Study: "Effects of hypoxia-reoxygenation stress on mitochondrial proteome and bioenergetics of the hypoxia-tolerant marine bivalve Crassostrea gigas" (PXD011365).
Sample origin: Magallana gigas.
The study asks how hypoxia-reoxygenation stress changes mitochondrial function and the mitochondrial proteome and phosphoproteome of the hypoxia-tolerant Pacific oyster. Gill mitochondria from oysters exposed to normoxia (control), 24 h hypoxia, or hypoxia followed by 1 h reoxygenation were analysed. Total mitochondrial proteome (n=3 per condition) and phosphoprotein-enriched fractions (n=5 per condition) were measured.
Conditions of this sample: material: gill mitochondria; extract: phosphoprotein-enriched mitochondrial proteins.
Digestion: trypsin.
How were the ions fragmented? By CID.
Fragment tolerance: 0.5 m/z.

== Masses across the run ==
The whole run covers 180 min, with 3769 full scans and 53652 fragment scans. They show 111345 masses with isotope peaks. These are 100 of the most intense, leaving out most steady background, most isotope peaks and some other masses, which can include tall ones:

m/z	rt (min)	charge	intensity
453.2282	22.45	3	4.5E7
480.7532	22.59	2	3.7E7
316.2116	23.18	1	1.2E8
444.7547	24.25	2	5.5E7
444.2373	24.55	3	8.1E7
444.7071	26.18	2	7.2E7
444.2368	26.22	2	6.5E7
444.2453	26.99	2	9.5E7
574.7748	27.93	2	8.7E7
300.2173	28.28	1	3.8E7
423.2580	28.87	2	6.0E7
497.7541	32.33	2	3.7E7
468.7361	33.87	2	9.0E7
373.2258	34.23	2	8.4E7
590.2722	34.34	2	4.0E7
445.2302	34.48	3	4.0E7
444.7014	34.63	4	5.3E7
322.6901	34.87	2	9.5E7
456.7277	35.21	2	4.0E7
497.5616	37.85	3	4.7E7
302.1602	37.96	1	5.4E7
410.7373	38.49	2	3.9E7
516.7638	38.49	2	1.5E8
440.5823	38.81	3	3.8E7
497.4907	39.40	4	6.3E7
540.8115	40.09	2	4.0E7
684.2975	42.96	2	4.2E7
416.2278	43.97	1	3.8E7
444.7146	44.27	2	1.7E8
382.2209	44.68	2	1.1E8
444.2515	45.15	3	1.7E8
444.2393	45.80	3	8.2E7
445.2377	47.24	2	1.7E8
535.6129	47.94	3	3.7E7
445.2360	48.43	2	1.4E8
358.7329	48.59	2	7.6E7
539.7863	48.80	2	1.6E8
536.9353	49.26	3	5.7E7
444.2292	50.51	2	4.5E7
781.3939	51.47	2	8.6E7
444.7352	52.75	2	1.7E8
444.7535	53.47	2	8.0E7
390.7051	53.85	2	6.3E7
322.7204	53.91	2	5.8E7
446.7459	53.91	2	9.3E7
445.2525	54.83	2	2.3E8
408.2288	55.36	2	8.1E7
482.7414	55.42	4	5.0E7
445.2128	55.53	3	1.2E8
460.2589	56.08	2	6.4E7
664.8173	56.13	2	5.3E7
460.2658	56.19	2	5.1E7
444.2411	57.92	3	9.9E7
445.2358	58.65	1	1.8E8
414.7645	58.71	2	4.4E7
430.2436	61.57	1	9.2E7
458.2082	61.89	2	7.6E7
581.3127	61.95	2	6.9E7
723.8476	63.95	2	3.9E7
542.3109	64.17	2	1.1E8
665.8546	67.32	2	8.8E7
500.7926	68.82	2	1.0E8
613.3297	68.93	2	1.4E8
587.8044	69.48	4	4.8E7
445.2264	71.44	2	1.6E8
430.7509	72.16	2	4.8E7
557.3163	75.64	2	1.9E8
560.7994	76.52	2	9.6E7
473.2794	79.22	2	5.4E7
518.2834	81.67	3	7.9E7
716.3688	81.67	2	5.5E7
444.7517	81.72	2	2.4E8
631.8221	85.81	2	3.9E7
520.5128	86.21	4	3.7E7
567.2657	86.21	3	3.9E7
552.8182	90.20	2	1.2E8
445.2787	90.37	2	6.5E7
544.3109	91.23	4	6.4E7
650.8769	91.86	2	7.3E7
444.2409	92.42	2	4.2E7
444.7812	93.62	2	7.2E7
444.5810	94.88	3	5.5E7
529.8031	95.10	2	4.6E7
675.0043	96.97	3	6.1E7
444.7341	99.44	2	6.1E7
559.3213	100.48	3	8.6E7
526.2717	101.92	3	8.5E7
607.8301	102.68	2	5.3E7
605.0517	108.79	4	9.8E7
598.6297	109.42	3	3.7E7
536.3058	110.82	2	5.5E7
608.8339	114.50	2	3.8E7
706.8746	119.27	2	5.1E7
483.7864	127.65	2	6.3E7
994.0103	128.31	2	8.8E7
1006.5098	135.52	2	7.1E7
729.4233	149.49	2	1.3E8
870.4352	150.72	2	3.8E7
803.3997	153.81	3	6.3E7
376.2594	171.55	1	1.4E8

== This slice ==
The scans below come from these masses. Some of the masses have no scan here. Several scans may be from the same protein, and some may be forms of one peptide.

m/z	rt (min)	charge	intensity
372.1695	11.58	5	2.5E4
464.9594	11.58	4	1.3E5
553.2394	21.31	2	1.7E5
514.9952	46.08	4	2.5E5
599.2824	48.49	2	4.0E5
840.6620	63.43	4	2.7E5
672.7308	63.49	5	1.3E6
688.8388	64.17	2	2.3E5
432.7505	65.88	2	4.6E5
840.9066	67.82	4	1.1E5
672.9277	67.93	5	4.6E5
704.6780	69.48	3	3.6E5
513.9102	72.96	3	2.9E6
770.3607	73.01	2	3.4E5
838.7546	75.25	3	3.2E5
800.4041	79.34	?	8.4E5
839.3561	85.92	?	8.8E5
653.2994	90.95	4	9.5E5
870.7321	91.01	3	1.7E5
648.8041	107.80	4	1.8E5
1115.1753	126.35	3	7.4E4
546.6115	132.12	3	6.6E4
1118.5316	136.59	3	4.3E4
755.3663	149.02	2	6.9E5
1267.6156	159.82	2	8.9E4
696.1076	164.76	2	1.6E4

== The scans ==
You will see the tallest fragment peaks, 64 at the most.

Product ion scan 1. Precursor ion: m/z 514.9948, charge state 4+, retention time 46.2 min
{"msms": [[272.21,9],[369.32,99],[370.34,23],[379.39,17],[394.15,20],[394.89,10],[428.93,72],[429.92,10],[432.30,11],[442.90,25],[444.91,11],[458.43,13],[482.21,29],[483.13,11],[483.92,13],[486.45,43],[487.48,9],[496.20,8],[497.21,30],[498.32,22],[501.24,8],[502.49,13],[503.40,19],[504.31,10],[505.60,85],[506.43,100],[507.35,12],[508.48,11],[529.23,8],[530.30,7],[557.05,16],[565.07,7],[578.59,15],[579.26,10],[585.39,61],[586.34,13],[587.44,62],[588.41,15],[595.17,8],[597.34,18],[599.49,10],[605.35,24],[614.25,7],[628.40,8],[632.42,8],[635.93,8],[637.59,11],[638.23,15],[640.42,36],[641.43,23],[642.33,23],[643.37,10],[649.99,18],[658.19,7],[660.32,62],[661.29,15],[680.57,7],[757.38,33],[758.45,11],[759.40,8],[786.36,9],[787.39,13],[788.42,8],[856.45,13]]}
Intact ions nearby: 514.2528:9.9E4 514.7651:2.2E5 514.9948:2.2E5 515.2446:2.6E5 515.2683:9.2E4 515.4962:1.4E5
Peak labels:
503.40 y4
640.42 y5
787.39 y6
442.90 y7++
585.39 y11++
649.99 y12++
501.24 b4
444.91 b7++
587.44 b11++
635.93 b12++
557.05 y10++ or b15+++
788.42 y6 isotope
Candidate sequences:
1. DKKEEEEGGGNPFHNLEK, probability 99%
From: Coatomer subunit gamma (A0A8W8M032, Magallana gigas)

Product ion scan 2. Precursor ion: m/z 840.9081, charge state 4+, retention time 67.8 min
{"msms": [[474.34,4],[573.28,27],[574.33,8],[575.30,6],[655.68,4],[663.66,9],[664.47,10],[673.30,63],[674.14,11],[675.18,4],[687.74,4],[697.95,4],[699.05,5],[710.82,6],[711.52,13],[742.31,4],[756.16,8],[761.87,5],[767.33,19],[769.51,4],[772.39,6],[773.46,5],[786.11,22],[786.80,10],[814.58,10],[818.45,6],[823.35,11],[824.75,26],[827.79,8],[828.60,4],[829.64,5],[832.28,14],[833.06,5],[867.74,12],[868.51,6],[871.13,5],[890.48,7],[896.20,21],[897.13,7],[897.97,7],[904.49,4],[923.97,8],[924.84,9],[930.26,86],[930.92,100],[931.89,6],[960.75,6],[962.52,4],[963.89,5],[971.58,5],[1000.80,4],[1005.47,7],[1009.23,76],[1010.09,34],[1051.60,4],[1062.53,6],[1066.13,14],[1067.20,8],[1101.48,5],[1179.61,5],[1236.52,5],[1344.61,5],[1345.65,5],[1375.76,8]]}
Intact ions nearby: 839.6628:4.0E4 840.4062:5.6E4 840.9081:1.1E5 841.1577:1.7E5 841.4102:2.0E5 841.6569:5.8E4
Peak labels:
867.74 y15++
896.20 y16++
960.75 y17++
1009.23 y18++
1066.13 y19++
1101.48 y20++
767.33 y21+++
824.75 y23+++
930.26 y26+++
474.34 b4
573.28 b5
890.48 b8
1005.47 b9
1062.53 b10
1344.61 b13
814.58 b16++
673.30 y18+++ or b13++
786.11 b15++ or y22+++
574.33 b5 isotope
1345.65 b13 isotope
Candidate sequences:
1. TKEDVPGYN(deam)GPANPEGPVYSVPVKDNPPHER, probability 95%
From: Uncharacterized protein (CGI_10027089, K1QJG6, Magallana gigas)

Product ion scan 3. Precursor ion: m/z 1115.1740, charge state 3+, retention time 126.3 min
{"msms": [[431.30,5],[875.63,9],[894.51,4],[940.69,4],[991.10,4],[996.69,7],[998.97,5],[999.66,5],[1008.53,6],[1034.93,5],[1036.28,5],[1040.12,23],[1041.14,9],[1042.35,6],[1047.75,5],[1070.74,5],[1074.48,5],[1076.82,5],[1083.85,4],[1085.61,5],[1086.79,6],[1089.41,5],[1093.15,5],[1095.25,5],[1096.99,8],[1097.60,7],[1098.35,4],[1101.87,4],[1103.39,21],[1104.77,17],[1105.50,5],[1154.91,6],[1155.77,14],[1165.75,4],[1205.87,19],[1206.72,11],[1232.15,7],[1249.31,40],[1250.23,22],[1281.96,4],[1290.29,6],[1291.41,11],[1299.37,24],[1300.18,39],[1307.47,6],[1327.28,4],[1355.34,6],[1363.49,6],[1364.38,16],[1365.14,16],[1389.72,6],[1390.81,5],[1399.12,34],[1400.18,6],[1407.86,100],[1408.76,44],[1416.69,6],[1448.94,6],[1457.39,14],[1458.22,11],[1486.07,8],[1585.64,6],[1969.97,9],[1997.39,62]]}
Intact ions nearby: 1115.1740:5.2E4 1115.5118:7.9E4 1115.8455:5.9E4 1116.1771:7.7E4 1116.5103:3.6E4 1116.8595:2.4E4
Peak labels:
894.51 y7
1008.53 y8
875.63 y14++
996.69 y16++
1040.12 y17++
1104.77 y18++
1154.91 y19++
1205.87 y20++
1249.31 y21++
1299.37 y22++
1364.38 y23++
1407.86 y24++
1457.39 y25++
431.30 b4
1291.41 y22-NH3++
Candidate sequences:
1. VSDEVSETSTTESNQSFQHELNYLSNELR, probability 99%
From: Uncharacterized protein (CGI_10013932, K1PIF9, Magallana gigas)

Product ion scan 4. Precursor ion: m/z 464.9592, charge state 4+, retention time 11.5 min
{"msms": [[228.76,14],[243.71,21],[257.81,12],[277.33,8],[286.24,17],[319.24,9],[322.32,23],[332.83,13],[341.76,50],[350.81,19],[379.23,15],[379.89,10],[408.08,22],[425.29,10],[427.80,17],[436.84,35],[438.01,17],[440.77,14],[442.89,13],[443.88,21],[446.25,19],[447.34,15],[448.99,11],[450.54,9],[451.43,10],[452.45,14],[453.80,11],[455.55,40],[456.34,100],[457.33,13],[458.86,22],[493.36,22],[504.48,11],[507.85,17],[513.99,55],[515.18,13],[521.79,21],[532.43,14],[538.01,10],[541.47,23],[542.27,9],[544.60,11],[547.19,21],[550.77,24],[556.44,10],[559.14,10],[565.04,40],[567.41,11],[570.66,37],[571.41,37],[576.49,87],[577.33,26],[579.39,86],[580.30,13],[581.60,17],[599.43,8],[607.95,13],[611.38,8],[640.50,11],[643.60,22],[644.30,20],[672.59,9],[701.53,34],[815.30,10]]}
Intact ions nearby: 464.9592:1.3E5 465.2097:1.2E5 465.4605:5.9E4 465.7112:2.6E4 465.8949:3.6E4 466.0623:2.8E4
Peak labels:
319.24 y3
456.34 y4
571.41 y5
815.30 y7
493.36 y9++
550.77 y10++
607.95 y11++
672.59 y12++
257.81 b4++
322.32 b5++
436.84 b7++
521.79 b9++
579.39 b10++
701.53 b12++
457.33 y4 isotope
Candidate sequences:
1. YRGHENDGLDEDHTAK, probability 99%
From: Uncharacterized protein (CGI_10027089, K1QJG6, Magallana gigas)

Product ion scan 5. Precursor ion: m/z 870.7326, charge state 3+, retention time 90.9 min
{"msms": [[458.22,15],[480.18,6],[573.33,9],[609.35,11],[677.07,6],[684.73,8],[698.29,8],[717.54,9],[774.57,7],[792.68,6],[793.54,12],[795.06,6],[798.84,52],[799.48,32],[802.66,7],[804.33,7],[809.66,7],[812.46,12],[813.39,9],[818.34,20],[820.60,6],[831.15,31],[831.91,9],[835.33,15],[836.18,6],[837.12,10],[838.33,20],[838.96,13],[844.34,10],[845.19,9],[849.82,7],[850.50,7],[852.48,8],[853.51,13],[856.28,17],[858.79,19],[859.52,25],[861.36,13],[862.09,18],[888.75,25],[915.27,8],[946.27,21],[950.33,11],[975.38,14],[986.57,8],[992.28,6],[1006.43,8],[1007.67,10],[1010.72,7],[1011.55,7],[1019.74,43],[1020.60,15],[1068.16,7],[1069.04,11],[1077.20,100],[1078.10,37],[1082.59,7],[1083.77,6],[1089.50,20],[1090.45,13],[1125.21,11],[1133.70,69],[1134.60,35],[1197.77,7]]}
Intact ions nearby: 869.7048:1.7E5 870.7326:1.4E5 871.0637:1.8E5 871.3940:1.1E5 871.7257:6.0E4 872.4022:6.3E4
Peak labels:
480.18 y4
698.29 y6
812.46 y7
975.38 y8
1089.50 y9
609.35 y10++
717.54 y12++
774.57 y13++
831.15 y14++
888.75 y15++
946.27 y16++
1019.74 y17++
1077.20 y18++
1133.70 y19++
1197.77 y20++
798.84 y20+++
837.12 y21+++
458.22 b4
573.33 b5
835.33 b7
950.33 b8
818.34 b14++ or b7-NH3
836.18 b7 isotope
1090.45 y9 isotope
Candidate sequences:
1. TDKLDFDDLNSEKNYNSMAAYR, probability 99%
From: Retinol dehydrogenase 13 (A0A8W8I872, Magallana gigas)

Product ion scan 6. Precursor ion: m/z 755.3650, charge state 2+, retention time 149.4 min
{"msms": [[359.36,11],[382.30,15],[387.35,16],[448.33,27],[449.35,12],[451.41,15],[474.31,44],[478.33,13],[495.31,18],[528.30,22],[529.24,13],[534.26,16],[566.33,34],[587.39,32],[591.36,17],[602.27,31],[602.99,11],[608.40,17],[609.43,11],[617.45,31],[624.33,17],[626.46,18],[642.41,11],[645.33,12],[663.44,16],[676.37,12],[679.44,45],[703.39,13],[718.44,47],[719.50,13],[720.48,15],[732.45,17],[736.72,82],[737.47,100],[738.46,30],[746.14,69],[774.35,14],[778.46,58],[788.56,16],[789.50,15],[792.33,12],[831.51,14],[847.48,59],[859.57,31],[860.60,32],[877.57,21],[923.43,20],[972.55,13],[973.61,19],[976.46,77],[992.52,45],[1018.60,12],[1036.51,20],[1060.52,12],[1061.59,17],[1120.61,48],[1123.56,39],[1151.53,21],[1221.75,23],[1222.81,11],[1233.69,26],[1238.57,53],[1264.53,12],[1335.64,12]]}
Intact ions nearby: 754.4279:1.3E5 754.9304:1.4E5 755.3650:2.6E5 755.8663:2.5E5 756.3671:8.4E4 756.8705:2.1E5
Peak labels:
359.36 y3
474.31 y4
587.39 y5
718.44 y6
847.48 y7
976.46 y8
1123.56 y9
1238.57 y10
676.37 y11++
387.35 b4
534.26 b5
663.44 b6
792.33 b7
923.43 b8
1036.51 b9
1151.53 b10
1264.53 b11
1335.64 b12
645.33 b6-H2O
774.35 b7-H2O
746.14 p-H2O++
719.50 y6 isotope
Candidate sequences:
1. TGLDFEEMLDIAR, probability 50%
2. TGIDFEEMLDIAR, probability 50%
These differ only by I and L, which have the same mass.
From: Retinol dehydrogenase 13 (A0A8W8I872, Magallana gigas)

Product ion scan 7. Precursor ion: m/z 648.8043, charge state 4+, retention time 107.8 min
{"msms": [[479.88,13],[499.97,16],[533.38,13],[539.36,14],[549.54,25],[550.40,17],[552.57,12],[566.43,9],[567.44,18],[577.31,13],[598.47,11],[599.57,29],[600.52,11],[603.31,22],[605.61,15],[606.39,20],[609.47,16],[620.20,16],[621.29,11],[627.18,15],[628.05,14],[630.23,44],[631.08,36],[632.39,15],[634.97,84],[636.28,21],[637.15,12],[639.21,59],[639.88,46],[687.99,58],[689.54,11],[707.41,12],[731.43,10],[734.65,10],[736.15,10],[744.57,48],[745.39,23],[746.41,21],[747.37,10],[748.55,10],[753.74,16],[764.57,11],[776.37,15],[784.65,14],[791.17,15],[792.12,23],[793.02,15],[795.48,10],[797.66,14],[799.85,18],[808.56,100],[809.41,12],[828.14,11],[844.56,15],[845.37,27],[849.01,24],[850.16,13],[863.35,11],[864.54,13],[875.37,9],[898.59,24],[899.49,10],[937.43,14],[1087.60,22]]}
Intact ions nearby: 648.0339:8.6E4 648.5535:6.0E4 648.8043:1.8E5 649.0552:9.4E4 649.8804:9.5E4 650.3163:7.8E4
Peak labels:
630.23 y10++
687.99 y11++
744.57 y12++
808.56 y13++
776.37 b7
863.35 b8
609.47 b11++
797.66 b14++
Candidate sequences:
1. SAHDSDYSIQIDNFWTPEGRPR at M+1, probability 90%
From: Transglutaminase-like domain-containing protein (A0A8W8JVG2, Magallana gigas)

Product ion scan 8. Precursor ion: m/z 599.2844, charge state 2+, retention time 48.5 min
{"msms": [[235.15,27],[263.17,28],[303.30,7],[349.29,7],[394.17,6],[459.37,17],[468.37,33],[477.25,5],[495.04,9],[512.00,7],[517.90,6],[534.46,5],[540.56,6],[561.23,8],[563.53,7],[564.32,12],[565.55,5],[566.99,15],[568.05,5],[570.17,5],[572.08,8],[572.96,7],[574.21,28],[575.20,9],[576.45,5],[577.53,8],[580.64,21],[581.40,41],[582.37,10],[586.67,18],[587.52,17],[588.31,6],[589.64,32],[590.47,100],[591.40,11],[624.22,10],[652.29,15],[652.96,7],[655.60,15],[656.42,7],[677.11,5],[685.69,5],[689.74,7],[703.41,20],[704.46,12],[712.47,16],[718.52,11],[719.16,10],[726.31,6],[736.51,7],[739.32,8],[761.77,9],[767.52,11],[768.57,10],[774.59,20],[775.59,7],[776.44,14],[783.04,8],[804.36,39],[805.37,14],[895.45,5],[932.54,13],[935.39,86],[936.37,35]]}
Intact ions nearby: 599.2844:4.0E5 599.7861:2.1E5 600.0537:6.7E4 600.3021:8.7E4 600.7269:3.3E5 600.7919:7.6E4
Peak labels:
303.30 y2
459.37 y4
574.21 y5
703.41 y6
804.36 y7
935.39 y8
468.37 y8++
517.90 y9++
263.17 b2
394.17 b3
495.04 b4
624.22 b5
739.32 b6
895.45 b8
477.25 b4-H2O
235.15 a2
590.47 p-H2O++
575.20 y5 isotope
805.37 y7 isotope
936.37 y8 isotope
Candidate sequences:
1. YVMTEDGVQR, probability 99%
From: VWFA domain-containing protein (A0A8W8MSX2, Magallana gigas)

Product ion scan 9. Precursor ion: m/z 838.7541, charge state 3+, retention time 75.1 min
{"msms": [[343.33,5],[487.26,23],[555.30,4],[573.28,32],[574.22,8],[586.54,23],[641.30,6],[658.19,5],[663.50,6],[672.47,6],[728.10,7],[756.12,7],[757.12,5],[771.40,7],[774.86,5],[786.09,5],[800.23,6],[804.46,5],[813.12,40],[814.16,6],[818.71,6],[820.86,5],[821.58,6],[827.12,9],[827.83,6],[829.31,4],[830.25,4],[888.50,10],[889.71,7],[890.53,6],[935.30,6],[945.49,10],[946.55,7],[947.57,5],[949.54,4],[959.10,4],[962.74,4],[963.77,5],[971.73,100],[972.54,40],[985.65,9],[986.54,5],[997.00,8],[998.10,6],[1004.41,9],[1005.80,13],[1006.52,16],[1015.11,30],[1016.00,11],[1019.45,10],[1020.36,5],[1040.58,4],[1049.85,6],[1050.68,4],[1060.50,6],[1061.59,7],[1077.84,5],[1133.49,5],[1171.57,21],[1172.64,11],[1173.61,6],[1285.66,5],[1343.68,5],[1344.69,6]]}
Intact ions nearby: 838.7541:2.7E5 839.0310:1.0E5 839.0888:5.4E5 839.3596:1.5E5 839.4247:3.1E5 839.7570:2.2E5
Peak labels:
343.33 y3
888.50 y8
945.49 y9
1171.57 y11
586.54 y11++
1285.66 y12
756.12 y15++
813.12 y16++
971.73 y19++
573.28 b5
1004.41 b9
1061.59 b10
1343.68 b13
672.47 b13++
555.30 b5-H2O
574.22 b5 isotope
946.55 y9 isotope
1172.64 y11 isotope
Candidate sequences:
1. TKEDVPGYNGPANPEGPVYSVPVK, probability 90%
From: Uncharacterized protein (CGI_10027089, K1QJG6, Magallana gigas)

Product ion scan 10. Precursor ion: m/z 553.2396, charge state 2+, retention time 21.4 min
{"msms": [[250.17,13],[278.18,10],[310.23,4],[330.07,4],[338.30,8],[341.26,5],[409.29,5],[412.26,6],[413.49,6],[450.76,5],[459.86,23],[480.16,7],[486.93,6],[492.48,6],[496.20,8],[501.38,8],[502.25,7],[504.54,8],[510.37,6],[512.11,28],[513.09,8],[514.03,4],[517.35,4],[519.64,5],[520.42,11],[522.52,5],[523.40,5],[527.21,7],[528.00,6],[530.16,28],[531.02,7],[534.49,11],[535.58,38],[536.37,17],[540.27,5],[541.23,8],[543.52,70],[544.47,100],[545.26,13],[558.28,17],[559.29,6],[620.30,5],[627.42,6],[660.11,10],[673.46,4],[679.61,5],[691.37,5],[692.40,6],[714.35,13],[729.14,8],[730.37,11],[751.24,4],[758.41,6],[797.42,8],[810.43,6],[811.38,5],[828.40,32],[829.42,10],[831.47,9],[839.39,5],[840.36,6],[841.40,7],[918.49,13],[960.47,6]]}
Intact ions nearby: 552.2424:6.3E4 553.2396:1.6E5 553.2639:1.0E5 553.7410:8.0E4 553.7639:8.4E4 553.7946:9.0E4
Peak labels:
338.30 y2
409.29 y3
480.16 y4
627.42 y5
714.35 y6
828.40 y7
278.18 b2
810.43 y7-H2O
751.24 b7-NH3
250.17 a2
544.47 p-H2O++
829.42 y7 isotope
Candidate sequences:
1. NYNSM(ox)AAYR, probability 99%
From: Retinol dehydrogenase 13 (A0A8W8I872, Magallana gigas)

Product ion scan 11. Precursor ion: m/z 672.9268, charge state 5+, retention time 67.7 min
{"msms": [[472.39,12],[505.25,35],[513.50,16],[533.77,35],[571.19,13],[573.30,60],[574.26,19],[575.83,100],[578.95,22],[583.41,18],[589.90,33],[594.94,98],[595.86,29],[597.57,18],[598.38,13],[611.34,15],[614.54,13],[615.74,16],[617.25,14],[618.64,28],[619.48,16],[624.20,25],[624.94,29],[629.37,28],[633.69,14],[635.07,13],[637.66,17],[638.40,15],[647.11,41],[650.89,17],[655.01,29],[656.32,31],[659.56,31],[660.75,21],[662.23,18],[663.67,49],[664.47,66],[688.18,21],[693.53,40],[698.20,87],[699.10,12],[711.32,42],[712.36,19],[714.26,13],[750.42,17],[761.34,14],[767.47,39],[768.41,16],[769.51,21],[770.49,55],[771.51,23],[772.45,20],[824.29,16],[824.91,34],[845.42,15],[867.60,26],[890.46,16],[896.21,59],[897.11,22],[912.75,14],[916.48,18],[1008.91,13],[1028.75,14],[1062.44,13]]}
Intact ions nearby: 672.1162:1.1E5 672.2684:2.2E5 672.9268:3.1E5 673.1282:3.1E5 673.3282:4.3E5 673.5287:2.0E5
Same neutral mass as scan 2, at another charge and at about the same time. Shared peaks include that scan's b5, b8, b10, y15++ and y16++.
Peak labels:
594.94 y10++
867.60 y15++
896.21 y16++
711.32 y19+++
573.30 b5
890.46 b8
1062.44 b10
615.74 b12++
912.75 b18++
574.26 b5 isotope
Candidate sequences:
1. TKEDVPGYN(deam)GPANPEGPVYSVPVKDNPPHER, probability 75%
2. anything else, probability 25%
From: Uncharacterized protein (CGI_10027089, K1QJG6, Magallana gigas), if the peptide is right

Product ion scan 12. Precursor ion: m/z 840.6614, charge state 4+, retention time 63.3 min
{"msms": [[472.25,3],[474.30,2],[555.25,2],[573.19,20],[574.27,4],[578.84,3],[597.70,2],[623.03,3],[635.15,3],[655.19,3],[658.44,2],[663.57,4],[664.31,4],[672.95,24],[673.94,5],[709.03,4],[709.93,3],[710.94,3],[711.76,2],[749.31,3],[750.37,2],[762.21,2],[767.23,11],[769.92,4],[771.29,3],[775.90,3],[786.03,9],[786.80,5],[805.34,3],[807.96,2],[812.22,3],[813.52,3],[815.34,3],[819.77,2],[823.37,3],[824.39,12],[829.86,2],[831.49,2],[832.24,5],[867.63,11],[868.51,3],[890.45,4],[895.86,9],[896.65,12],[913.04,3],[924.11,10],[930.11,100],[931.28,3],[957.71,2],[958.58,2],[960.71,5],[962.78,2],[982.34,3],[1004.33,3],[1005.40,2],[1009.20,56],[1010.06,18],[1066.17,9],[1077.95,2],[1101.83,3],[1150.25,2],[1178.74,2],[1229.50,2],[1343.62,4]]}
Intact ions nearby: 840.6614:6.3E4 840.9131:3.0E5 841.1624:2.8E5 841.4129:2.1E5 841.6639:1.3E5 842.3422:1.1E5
Against scan 2, this peptide measures about 0.99 Da lighter. Recurring here: that scan's y15++, y16++, y17++, y18++, y19++, y21+++, y23+++ and y26+++.
Peak labels:
749.31 y6
867.63 y15++
895.86 y16++
960.71 y17++
1009.20 y18++
1066.17 y19++
1150.25 y21++
767.23 y21+++
1178.74 y22++
824.39 y23+++
930.11 y26+++
474.30 b4
573.19 b5
890.45 b8
1004.33 b9
1229.50 b12
1343.62 b13
555.25 b5-H2O
924.11 y26-H2O+++ or y26-NH3+++
574.27 b5 isotope
Candidate sequences:
1. TKEDVPGYNGPANPEGPVYSVPVKDNPPHER, probability 90%
From: Uncharacterized protein (CGI_10027089, K1QJG6, Magallana gigas)

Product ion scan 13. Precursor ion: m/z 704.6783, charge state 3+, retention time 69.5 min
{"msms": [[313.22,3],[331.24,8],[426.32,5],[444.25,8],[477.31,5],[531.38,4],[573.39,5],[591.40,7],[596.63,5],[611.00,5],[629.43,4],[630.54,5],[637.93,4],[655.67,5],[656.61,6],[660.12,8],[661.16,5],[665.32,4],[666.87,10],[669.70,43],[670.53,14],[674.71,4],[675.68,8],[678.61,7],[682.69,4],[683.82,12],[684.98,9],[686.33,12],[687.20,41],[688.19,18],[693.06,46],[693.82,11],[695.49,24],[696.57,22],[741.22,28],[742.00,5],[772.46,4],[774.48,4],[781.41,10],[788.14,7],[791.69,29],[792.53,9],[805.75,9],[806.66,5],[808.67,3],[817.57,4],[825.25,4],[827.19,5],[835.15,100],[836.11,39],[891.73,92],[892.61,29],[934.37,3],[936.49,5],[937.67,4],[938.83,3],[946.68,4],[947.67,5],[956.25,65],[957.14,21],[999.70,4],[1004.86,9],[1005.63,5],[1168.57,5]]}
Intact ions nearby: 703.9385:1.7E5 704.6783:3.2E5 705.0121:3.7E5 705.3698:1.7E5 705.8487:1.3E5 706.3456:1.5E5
Peak labels:
591.40 y11++
741.22 y14++
835.15 y16++
891.73 y17++
956.25 y18++
999.70 y19++
666.87 y19+++
331.24 b3
444.25 b4
531.38 b5
936.49 y9-NH3
791.69 y15++ or b15++
Candidate sequences:
1. NSELSTGIEVEDHNGNVIGK, probability 99%
From: Sidoreflexin (CGI_10025051, K1RJ31, Magallana gigas)

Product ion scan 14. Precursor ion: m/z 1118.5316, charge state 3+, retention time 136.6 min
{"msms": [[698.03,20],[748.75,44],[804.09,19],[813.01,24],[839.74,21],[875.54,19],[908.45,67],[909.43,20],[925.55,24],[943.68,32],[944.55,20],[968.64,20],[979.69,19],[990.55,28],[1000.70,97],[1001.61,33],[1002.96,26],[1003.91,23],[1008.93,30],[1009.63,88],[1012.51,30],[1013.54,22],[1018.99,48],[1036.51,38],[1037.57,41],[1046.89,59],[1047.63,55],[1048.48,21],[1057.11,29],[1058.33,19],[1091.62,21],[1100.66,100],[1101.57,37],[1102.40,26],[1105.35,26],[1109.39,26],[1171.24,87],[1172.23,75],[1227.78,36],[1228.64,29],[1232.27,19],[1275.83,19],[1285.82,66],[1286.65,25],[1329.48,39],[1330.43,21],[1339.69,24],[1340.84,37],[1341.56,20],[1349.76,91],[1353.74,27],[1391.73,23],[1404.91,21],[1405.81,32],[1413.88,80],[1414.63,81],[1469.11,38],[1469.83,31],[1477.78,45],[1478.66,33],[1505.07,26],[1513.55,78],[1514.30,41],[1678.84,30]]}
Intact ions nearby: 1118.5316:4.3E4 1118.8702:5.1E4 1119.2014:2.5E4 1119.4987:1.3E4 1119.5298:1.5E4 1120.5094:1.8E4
Peak labels:
1036.51 y9
698.03 y13++
813.01 y15++
943.68 y17++
1000.70 y18++
1057.11 y19++
1171.24 y21++
1227.78 y22++
1413.88 y25++
1477.78 y26++
1513.55 y27++
1046.89 y28+++
1012.51 b9
1353.74 b12
804.09 y15-H2O++
1100.66 b20-H2O++
1109.39 b20++ or b10-NH3
1013.54 b9 isotope
Candidate sequences:
1. DVIAQEQDINNINNFETSGDVSEVIDSMKK at M+1, probability 35%
2. DVIAQEQDINNIN(deam)NFETSGDVSEVIDSMKK, probability 15%
3. DVIAQEQDINN(deam)INNFETSGDVSEVIDSMKK, probability 15%
4. DVIAQEQDIN(deam)NINNFETSGDVSEVIDSMKK, probability 10%
5. anything else, probability 25%
Deamidation and a 13C precursor both add about 1 Da.
From: VWFA domain-containing protein (A0A8W8MSX2, Magallana gigas), if the peptide is right

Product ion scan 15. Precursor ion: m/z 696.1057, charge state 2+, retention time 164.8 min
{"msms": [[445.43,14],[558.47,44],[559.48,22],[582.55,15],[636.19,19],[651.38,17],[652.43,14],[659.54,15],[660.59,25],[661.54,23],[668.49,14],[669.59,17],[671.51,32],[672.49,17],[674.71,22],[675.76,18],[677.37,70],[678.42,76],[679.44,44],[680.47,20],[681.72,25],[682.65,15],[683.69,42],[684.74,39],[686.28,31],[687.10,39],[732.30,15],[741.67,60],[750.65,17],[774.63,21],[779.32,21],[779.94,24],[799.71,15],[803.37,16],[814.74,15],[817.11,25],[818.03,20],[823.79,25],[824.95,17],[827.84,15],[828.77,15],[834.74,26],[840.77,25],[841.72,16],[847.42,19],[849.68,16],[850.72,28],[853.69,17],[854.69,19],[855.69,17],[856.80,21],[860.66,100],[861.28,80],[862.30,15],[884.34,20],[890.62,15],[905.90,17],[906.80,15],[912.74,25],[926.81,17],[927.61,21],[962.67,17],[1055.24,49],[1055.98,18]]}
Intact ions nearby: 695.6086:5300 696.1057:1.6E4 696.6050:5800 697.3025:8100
Peak labels: -
Candidate sequences: no confident match

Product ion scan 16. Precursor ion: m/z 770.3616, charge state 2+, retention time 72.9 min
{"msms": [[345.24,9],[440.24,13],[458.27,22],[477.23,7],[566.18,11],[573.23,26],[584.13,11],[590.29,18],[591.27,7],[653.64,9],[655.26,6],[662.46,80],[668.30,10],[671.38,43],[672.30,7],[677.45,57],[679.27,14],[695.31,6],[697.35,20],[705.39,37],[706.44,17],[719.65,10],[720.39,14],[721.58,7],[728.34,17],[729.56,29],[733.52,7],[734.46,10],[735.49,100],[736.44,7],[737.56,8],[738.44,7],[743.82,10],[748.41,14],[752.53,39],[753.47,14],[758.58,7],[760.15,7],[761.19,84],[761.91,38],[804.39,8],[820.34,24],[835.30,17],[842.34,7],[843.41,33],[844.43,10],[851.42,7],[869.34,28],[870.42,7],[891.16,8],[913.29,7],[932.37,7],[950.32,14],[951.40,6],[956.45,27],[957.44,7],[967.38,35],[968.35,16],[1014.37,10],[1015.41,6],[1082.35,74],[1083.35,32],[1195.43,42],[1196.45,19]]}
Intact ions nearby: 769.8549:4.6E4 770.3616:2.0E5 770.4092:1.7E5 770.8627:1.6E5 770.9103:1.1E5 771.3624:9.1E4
Compared with scan 5, this peptide measures about 1070.47 Da lighter. The peaks in common include scan 5's b4, b5, b7 and b8. Shifted by that mass, divided by the ion's charge: that scan's y20++ to 662.46 (y11++ here).
Peak labels:
477.23 y4
590.29 y5
705.39 y6
820.34 y7
967.38 y8
1082.35 y9
1195.43 y10
662.46 y11++
345.24 b3
458.27 b4
573.23 b5
720.39 b6
835.30 b7
950.32 b8
697.35 b12++
440.24 b4-H2O
932.37 b8-H2O
761.19 p-H2O++
591.27 y5 isotope
706.44 y6 isotope
721.58 b6 isotope
951.40 b8 isotope
968.35 y8 isotope
1083.35 y9 isotope
1196.45 y10 isotope
Candidate sequences:
1. TDKLDFDDLNSEK, probability 99%
From: Retinol dehydrogenase 13 (A0A8W8I872, Magallana gigas)

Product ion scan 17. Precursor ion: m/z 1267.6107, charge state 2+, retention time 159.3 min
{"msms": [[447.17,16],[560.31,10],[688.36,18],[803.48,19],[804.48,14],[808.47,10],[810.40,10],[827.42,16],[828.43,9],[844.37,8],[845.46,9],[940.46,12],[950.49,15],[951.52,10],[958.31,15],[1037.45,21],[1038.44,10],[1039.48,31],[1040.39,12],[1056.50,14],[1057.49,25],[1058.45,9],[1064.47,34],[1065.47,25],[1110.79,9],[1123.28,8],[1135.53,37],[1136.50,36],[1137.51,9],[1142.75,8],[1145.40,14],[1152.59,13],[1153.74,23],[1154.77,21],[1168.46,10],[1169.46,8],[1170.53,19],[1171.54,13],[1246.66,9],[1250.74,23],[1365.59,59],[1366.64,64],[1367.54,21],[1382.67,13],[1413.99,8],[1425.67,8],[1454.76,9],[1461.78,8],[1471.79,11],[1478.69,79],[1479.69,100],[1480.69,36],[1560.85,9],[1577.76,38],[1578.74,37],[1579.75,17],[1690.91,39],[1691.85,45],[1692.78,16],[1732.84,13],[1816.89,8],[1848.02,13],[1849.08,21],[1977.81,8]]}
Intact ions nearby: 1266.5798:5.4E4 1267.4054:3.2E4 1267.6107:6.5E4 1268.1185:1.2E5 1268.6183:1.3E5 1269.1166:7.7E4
Peak labels: -
Candidate sequences: not identified

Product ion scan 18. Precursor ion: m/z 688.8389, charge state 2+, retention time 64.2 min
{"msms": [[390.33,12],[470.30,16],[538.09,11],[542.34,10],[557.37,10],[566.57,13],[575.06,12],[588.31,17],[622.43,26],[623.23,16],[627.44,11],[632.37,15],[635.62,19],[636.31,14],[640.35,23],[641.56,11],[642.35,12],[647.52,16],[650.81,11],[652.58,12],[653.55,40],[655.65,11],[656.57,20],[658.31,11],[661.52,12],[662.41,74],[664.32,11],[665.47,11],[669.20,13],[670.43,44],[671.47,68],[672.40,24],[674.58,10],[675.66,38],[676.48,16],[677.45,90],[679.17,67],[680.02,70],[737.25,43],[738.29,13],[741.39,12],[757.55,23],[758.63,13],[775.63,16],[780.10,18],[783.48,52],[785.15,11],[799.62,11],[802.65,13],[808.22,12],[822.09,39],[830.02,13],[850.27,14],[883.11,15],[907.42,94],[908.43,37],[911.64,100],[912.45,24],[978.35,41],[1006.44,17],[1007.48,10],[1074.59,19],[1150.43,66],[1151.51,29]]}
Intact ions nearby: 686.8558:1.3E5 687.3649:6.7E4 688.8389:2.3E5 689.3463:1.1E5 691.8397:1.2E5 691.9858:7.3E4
Peak labels:
737.25 y6
850.27 y7
907.42 y8
1006.44 y9
1150.43 y11
632.37 y12++
470.30 b5
640.35 b7
622.43 y5 or b7-H2O
680.02 p-H2O++
738.29 y6 isotope
908.43 y8 isotope
1007.48 y9 isotope
1151.51 y11 isotope
Candidate sequences:
1. IIGSVGIDC(cam)EADK, probability 99%
From: Large ribosomal subunit protein P2 (CGI_10015200, K1QVV8, Magallana gigas)

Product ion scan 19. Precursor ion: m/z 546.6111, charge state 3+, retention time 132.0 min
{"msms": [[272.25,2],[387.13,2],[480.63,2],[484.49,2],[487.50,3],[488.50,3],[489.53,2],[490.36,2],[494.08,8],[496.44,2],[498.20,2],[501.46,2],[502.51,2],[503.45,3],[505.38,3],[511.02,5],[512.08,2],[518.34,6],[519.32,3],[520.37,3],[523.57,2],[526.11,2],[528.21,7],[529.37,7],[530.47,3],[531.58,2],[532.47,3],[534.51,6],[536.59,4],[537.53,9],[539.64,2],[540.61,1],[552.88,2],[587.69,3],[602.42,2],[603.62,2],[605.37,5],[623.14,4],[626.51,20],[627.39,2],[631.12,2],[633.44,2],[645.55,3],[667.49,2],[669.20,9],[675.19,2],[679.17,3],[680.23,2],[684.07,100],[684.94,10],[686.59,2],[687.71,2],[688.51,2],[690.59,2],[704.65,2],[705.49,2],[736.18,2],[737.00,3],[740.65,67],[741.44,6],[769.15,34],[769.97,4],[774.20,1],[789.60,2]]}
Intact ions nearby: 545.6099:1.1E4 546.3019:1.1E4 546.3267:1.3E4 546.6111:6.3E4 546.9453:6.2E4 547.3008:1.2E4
Peak labels:
626.51 y10++
684.07 y11++
740.65 y12++
494.08 y12+++
769.15 y13++
272.25 b3
387.13 b4
Candidate sequences:
1. TGLDFEEMLDIARK, probability 50%
2. TGIDFEEMLDIARK, probability 50%
These differ only by I and L, which have the same mass.
From: Retinol dehydrogenase 13 (A0A8W8I872, Magallana gigas)

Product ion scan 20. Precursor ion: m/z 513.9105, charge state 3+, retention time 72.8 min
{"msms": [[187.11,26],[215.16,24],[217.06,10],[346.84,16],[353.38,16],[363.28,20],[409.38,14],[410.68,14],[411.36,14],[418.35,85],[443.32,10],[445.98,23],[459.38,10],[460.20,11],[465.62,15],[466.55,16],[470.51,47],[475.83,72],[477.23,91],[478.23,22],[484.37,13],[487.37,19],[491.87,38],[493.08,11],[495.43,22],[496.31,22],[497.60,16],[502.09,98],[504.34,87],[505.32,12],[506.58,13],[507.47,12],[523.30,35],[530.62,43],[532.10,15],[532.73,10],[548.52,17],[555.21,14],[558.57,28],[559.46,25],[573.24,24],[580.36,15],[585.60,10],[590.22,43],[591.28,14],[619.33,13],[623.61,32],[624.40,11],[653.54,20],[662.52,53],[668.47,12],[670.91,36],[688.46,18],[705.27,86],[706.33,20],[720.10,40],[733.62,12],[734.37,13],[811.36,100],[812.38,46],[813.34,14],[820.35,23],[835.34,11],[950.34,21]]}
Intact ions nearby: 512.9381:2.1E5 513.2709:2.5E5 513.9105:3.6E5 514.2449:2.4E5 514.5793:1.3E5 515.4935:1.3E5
Same neutral mass as scan 16, at another charge and at about the same time. The peaks in common include that scan's b5, b7, b8, y4, y5, y6, y7 and y11++.
Peak labels:
363.28 y3
477.23 y4
590.22 y5
705.27 y6
353.38 y6++
820.35 y7
410.68 y7++
484.37 y8++
662.52 y11++
720.10 y12++
217.06 b2
573.24 b5
835.34 b7
418.35 b7++
950.34 b8
475.83 b8++
460.20 y4-NH3
555.21 b5-H2O
523.30 b9-H2O++
580.36 b10-H2O++
532.73 b9++ or y9-H2O++
478.23 y4 isotope
591.28 y5 isotope
706.33 y6 isotope
Candidate sequences:
1. TDKLDFDDLNSEK, probability 99%
From: Retinol dehydrogenase 13 (A0A8W8I872, Magallana gigas)

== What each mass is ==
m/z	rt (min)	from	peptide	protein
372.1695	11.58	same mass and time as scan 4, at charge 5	YRGHENDGLDEDHTAK	Uncharacterized protein (K1QJG6)
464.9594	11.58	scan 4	YRGHENDGLDEDHTAK	Uncharacterized protein (K1QJG6)
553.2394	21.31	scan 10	NYNSM(ox)AAYR	Retinol dehydrogenase 13 (A0A8W8I872)
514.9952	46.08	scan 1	DKKEEEEGGGNPFHNLEK	Coatomer subunit gamma (A0A8W8M032)
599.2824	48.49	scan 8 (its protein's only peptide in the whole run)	YVMTEDGVQR	VWFA domain-containing protein (A0A8W8MSX2) (rests on one peptide)
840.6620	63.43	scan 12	TKEDVPGYNGPANPEGPVYSVPVKDNPPHER	Uncharacterized protein (K1QJG6)
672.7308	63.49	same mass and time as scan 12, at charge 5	TKEDVPGYNGPANPEGPVYSVPVKDNPPHER	Uncharacterized protein (K1QJG6)
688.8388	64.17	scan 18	IIGSVGIDC(cam)EADK	Large ribosomal subunit protein P2 (K1QVV8)
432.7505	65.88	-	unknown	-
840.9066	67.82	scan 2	TKEDVPGYN(deam)GPANPEGPVYSVPVKDNPPHER	Uncharacterized protein (K1QJG6)
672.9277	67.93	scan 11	TKEDVPGYN(deam)GPANPEGPVYSVPVKDNPPHER (uncertain)	Uncharacterized protein (K1QJG6), if the peptide is right
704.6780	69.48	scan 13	NSELSTGIEVEDHNGNVIGK	Sidoreflexin (K1RJ31)
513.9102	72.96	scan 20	TDKLDFDDLNSEK	Retinol dehydrogenase 13 (A0A8W8I872)
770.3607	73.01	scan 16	TDKLDFDDLNSEK	Retinol dehydrogenase 13 (A0A8W8I872)
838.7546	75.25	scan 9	TKEDVPGYNGPANPEGPVYSVPVK	Uncharacterized protein (K1QJG6)
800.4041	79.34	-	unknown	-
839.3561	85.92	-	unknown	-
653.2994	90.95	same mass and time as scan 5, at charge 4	TDKLDFDDLNSEKNYNSMAAYR	Retinol dehydrogenase 13 (A0A8W8I872)
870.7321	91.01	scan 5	TDKLDFDDLNSEKNYNSMAAYR	Retinol dehydrogenase 13 (A0A8W8I872)
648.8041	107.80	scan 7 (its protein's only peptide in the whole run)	SAHDSDYSIQIDNFWTPEGRPR at M+1	Transglutaminase-like domain-containing protein (A0A8W8JVG2) (rests on one peptide)
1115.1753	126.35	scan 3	VSDEVSETSTTESNQSFQHELNYLSNELR	Uncharacterized protein (K1PIF9)
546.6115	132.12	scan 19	TGLDFEEMLDIARK (I or L uncertain)	Retinol dehydrogenase 13 (A0A8W8I872)
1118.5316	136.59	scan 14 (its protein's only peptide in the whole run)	DVIAQEQDINNINNFETSGDVSEVIDSMKK at M+1 (only a guess)	VWFA domain-containing protein (A0A8W8MSX2), if the peptide is right (rests on one peptide)
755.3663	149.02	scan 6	TGLDFEEMLDIAR (I or L uncertain)	Retinol dehydrogenase 13 (A0A8W8I872)
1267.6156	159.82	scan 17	unknown	-
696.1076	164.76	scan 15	unknown	-

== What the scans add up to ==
- Scans 2, 4, 9 and 12: 3 peptides of Uncharacterized protein (CGI_10027089, K1QJG6, Magallana gigas). These scans cover residues 321-351 and 419-434 of its 472 residues. Scan 11 may belong here too.
- Scans 5, 6, 10, 16, 19 and 20: 5 peptides of Retinol dehydrogenase 13 (A0A8W8I872, Magallana gigas). These scans cover residues 2-15 and 192-213 of its 333 residues.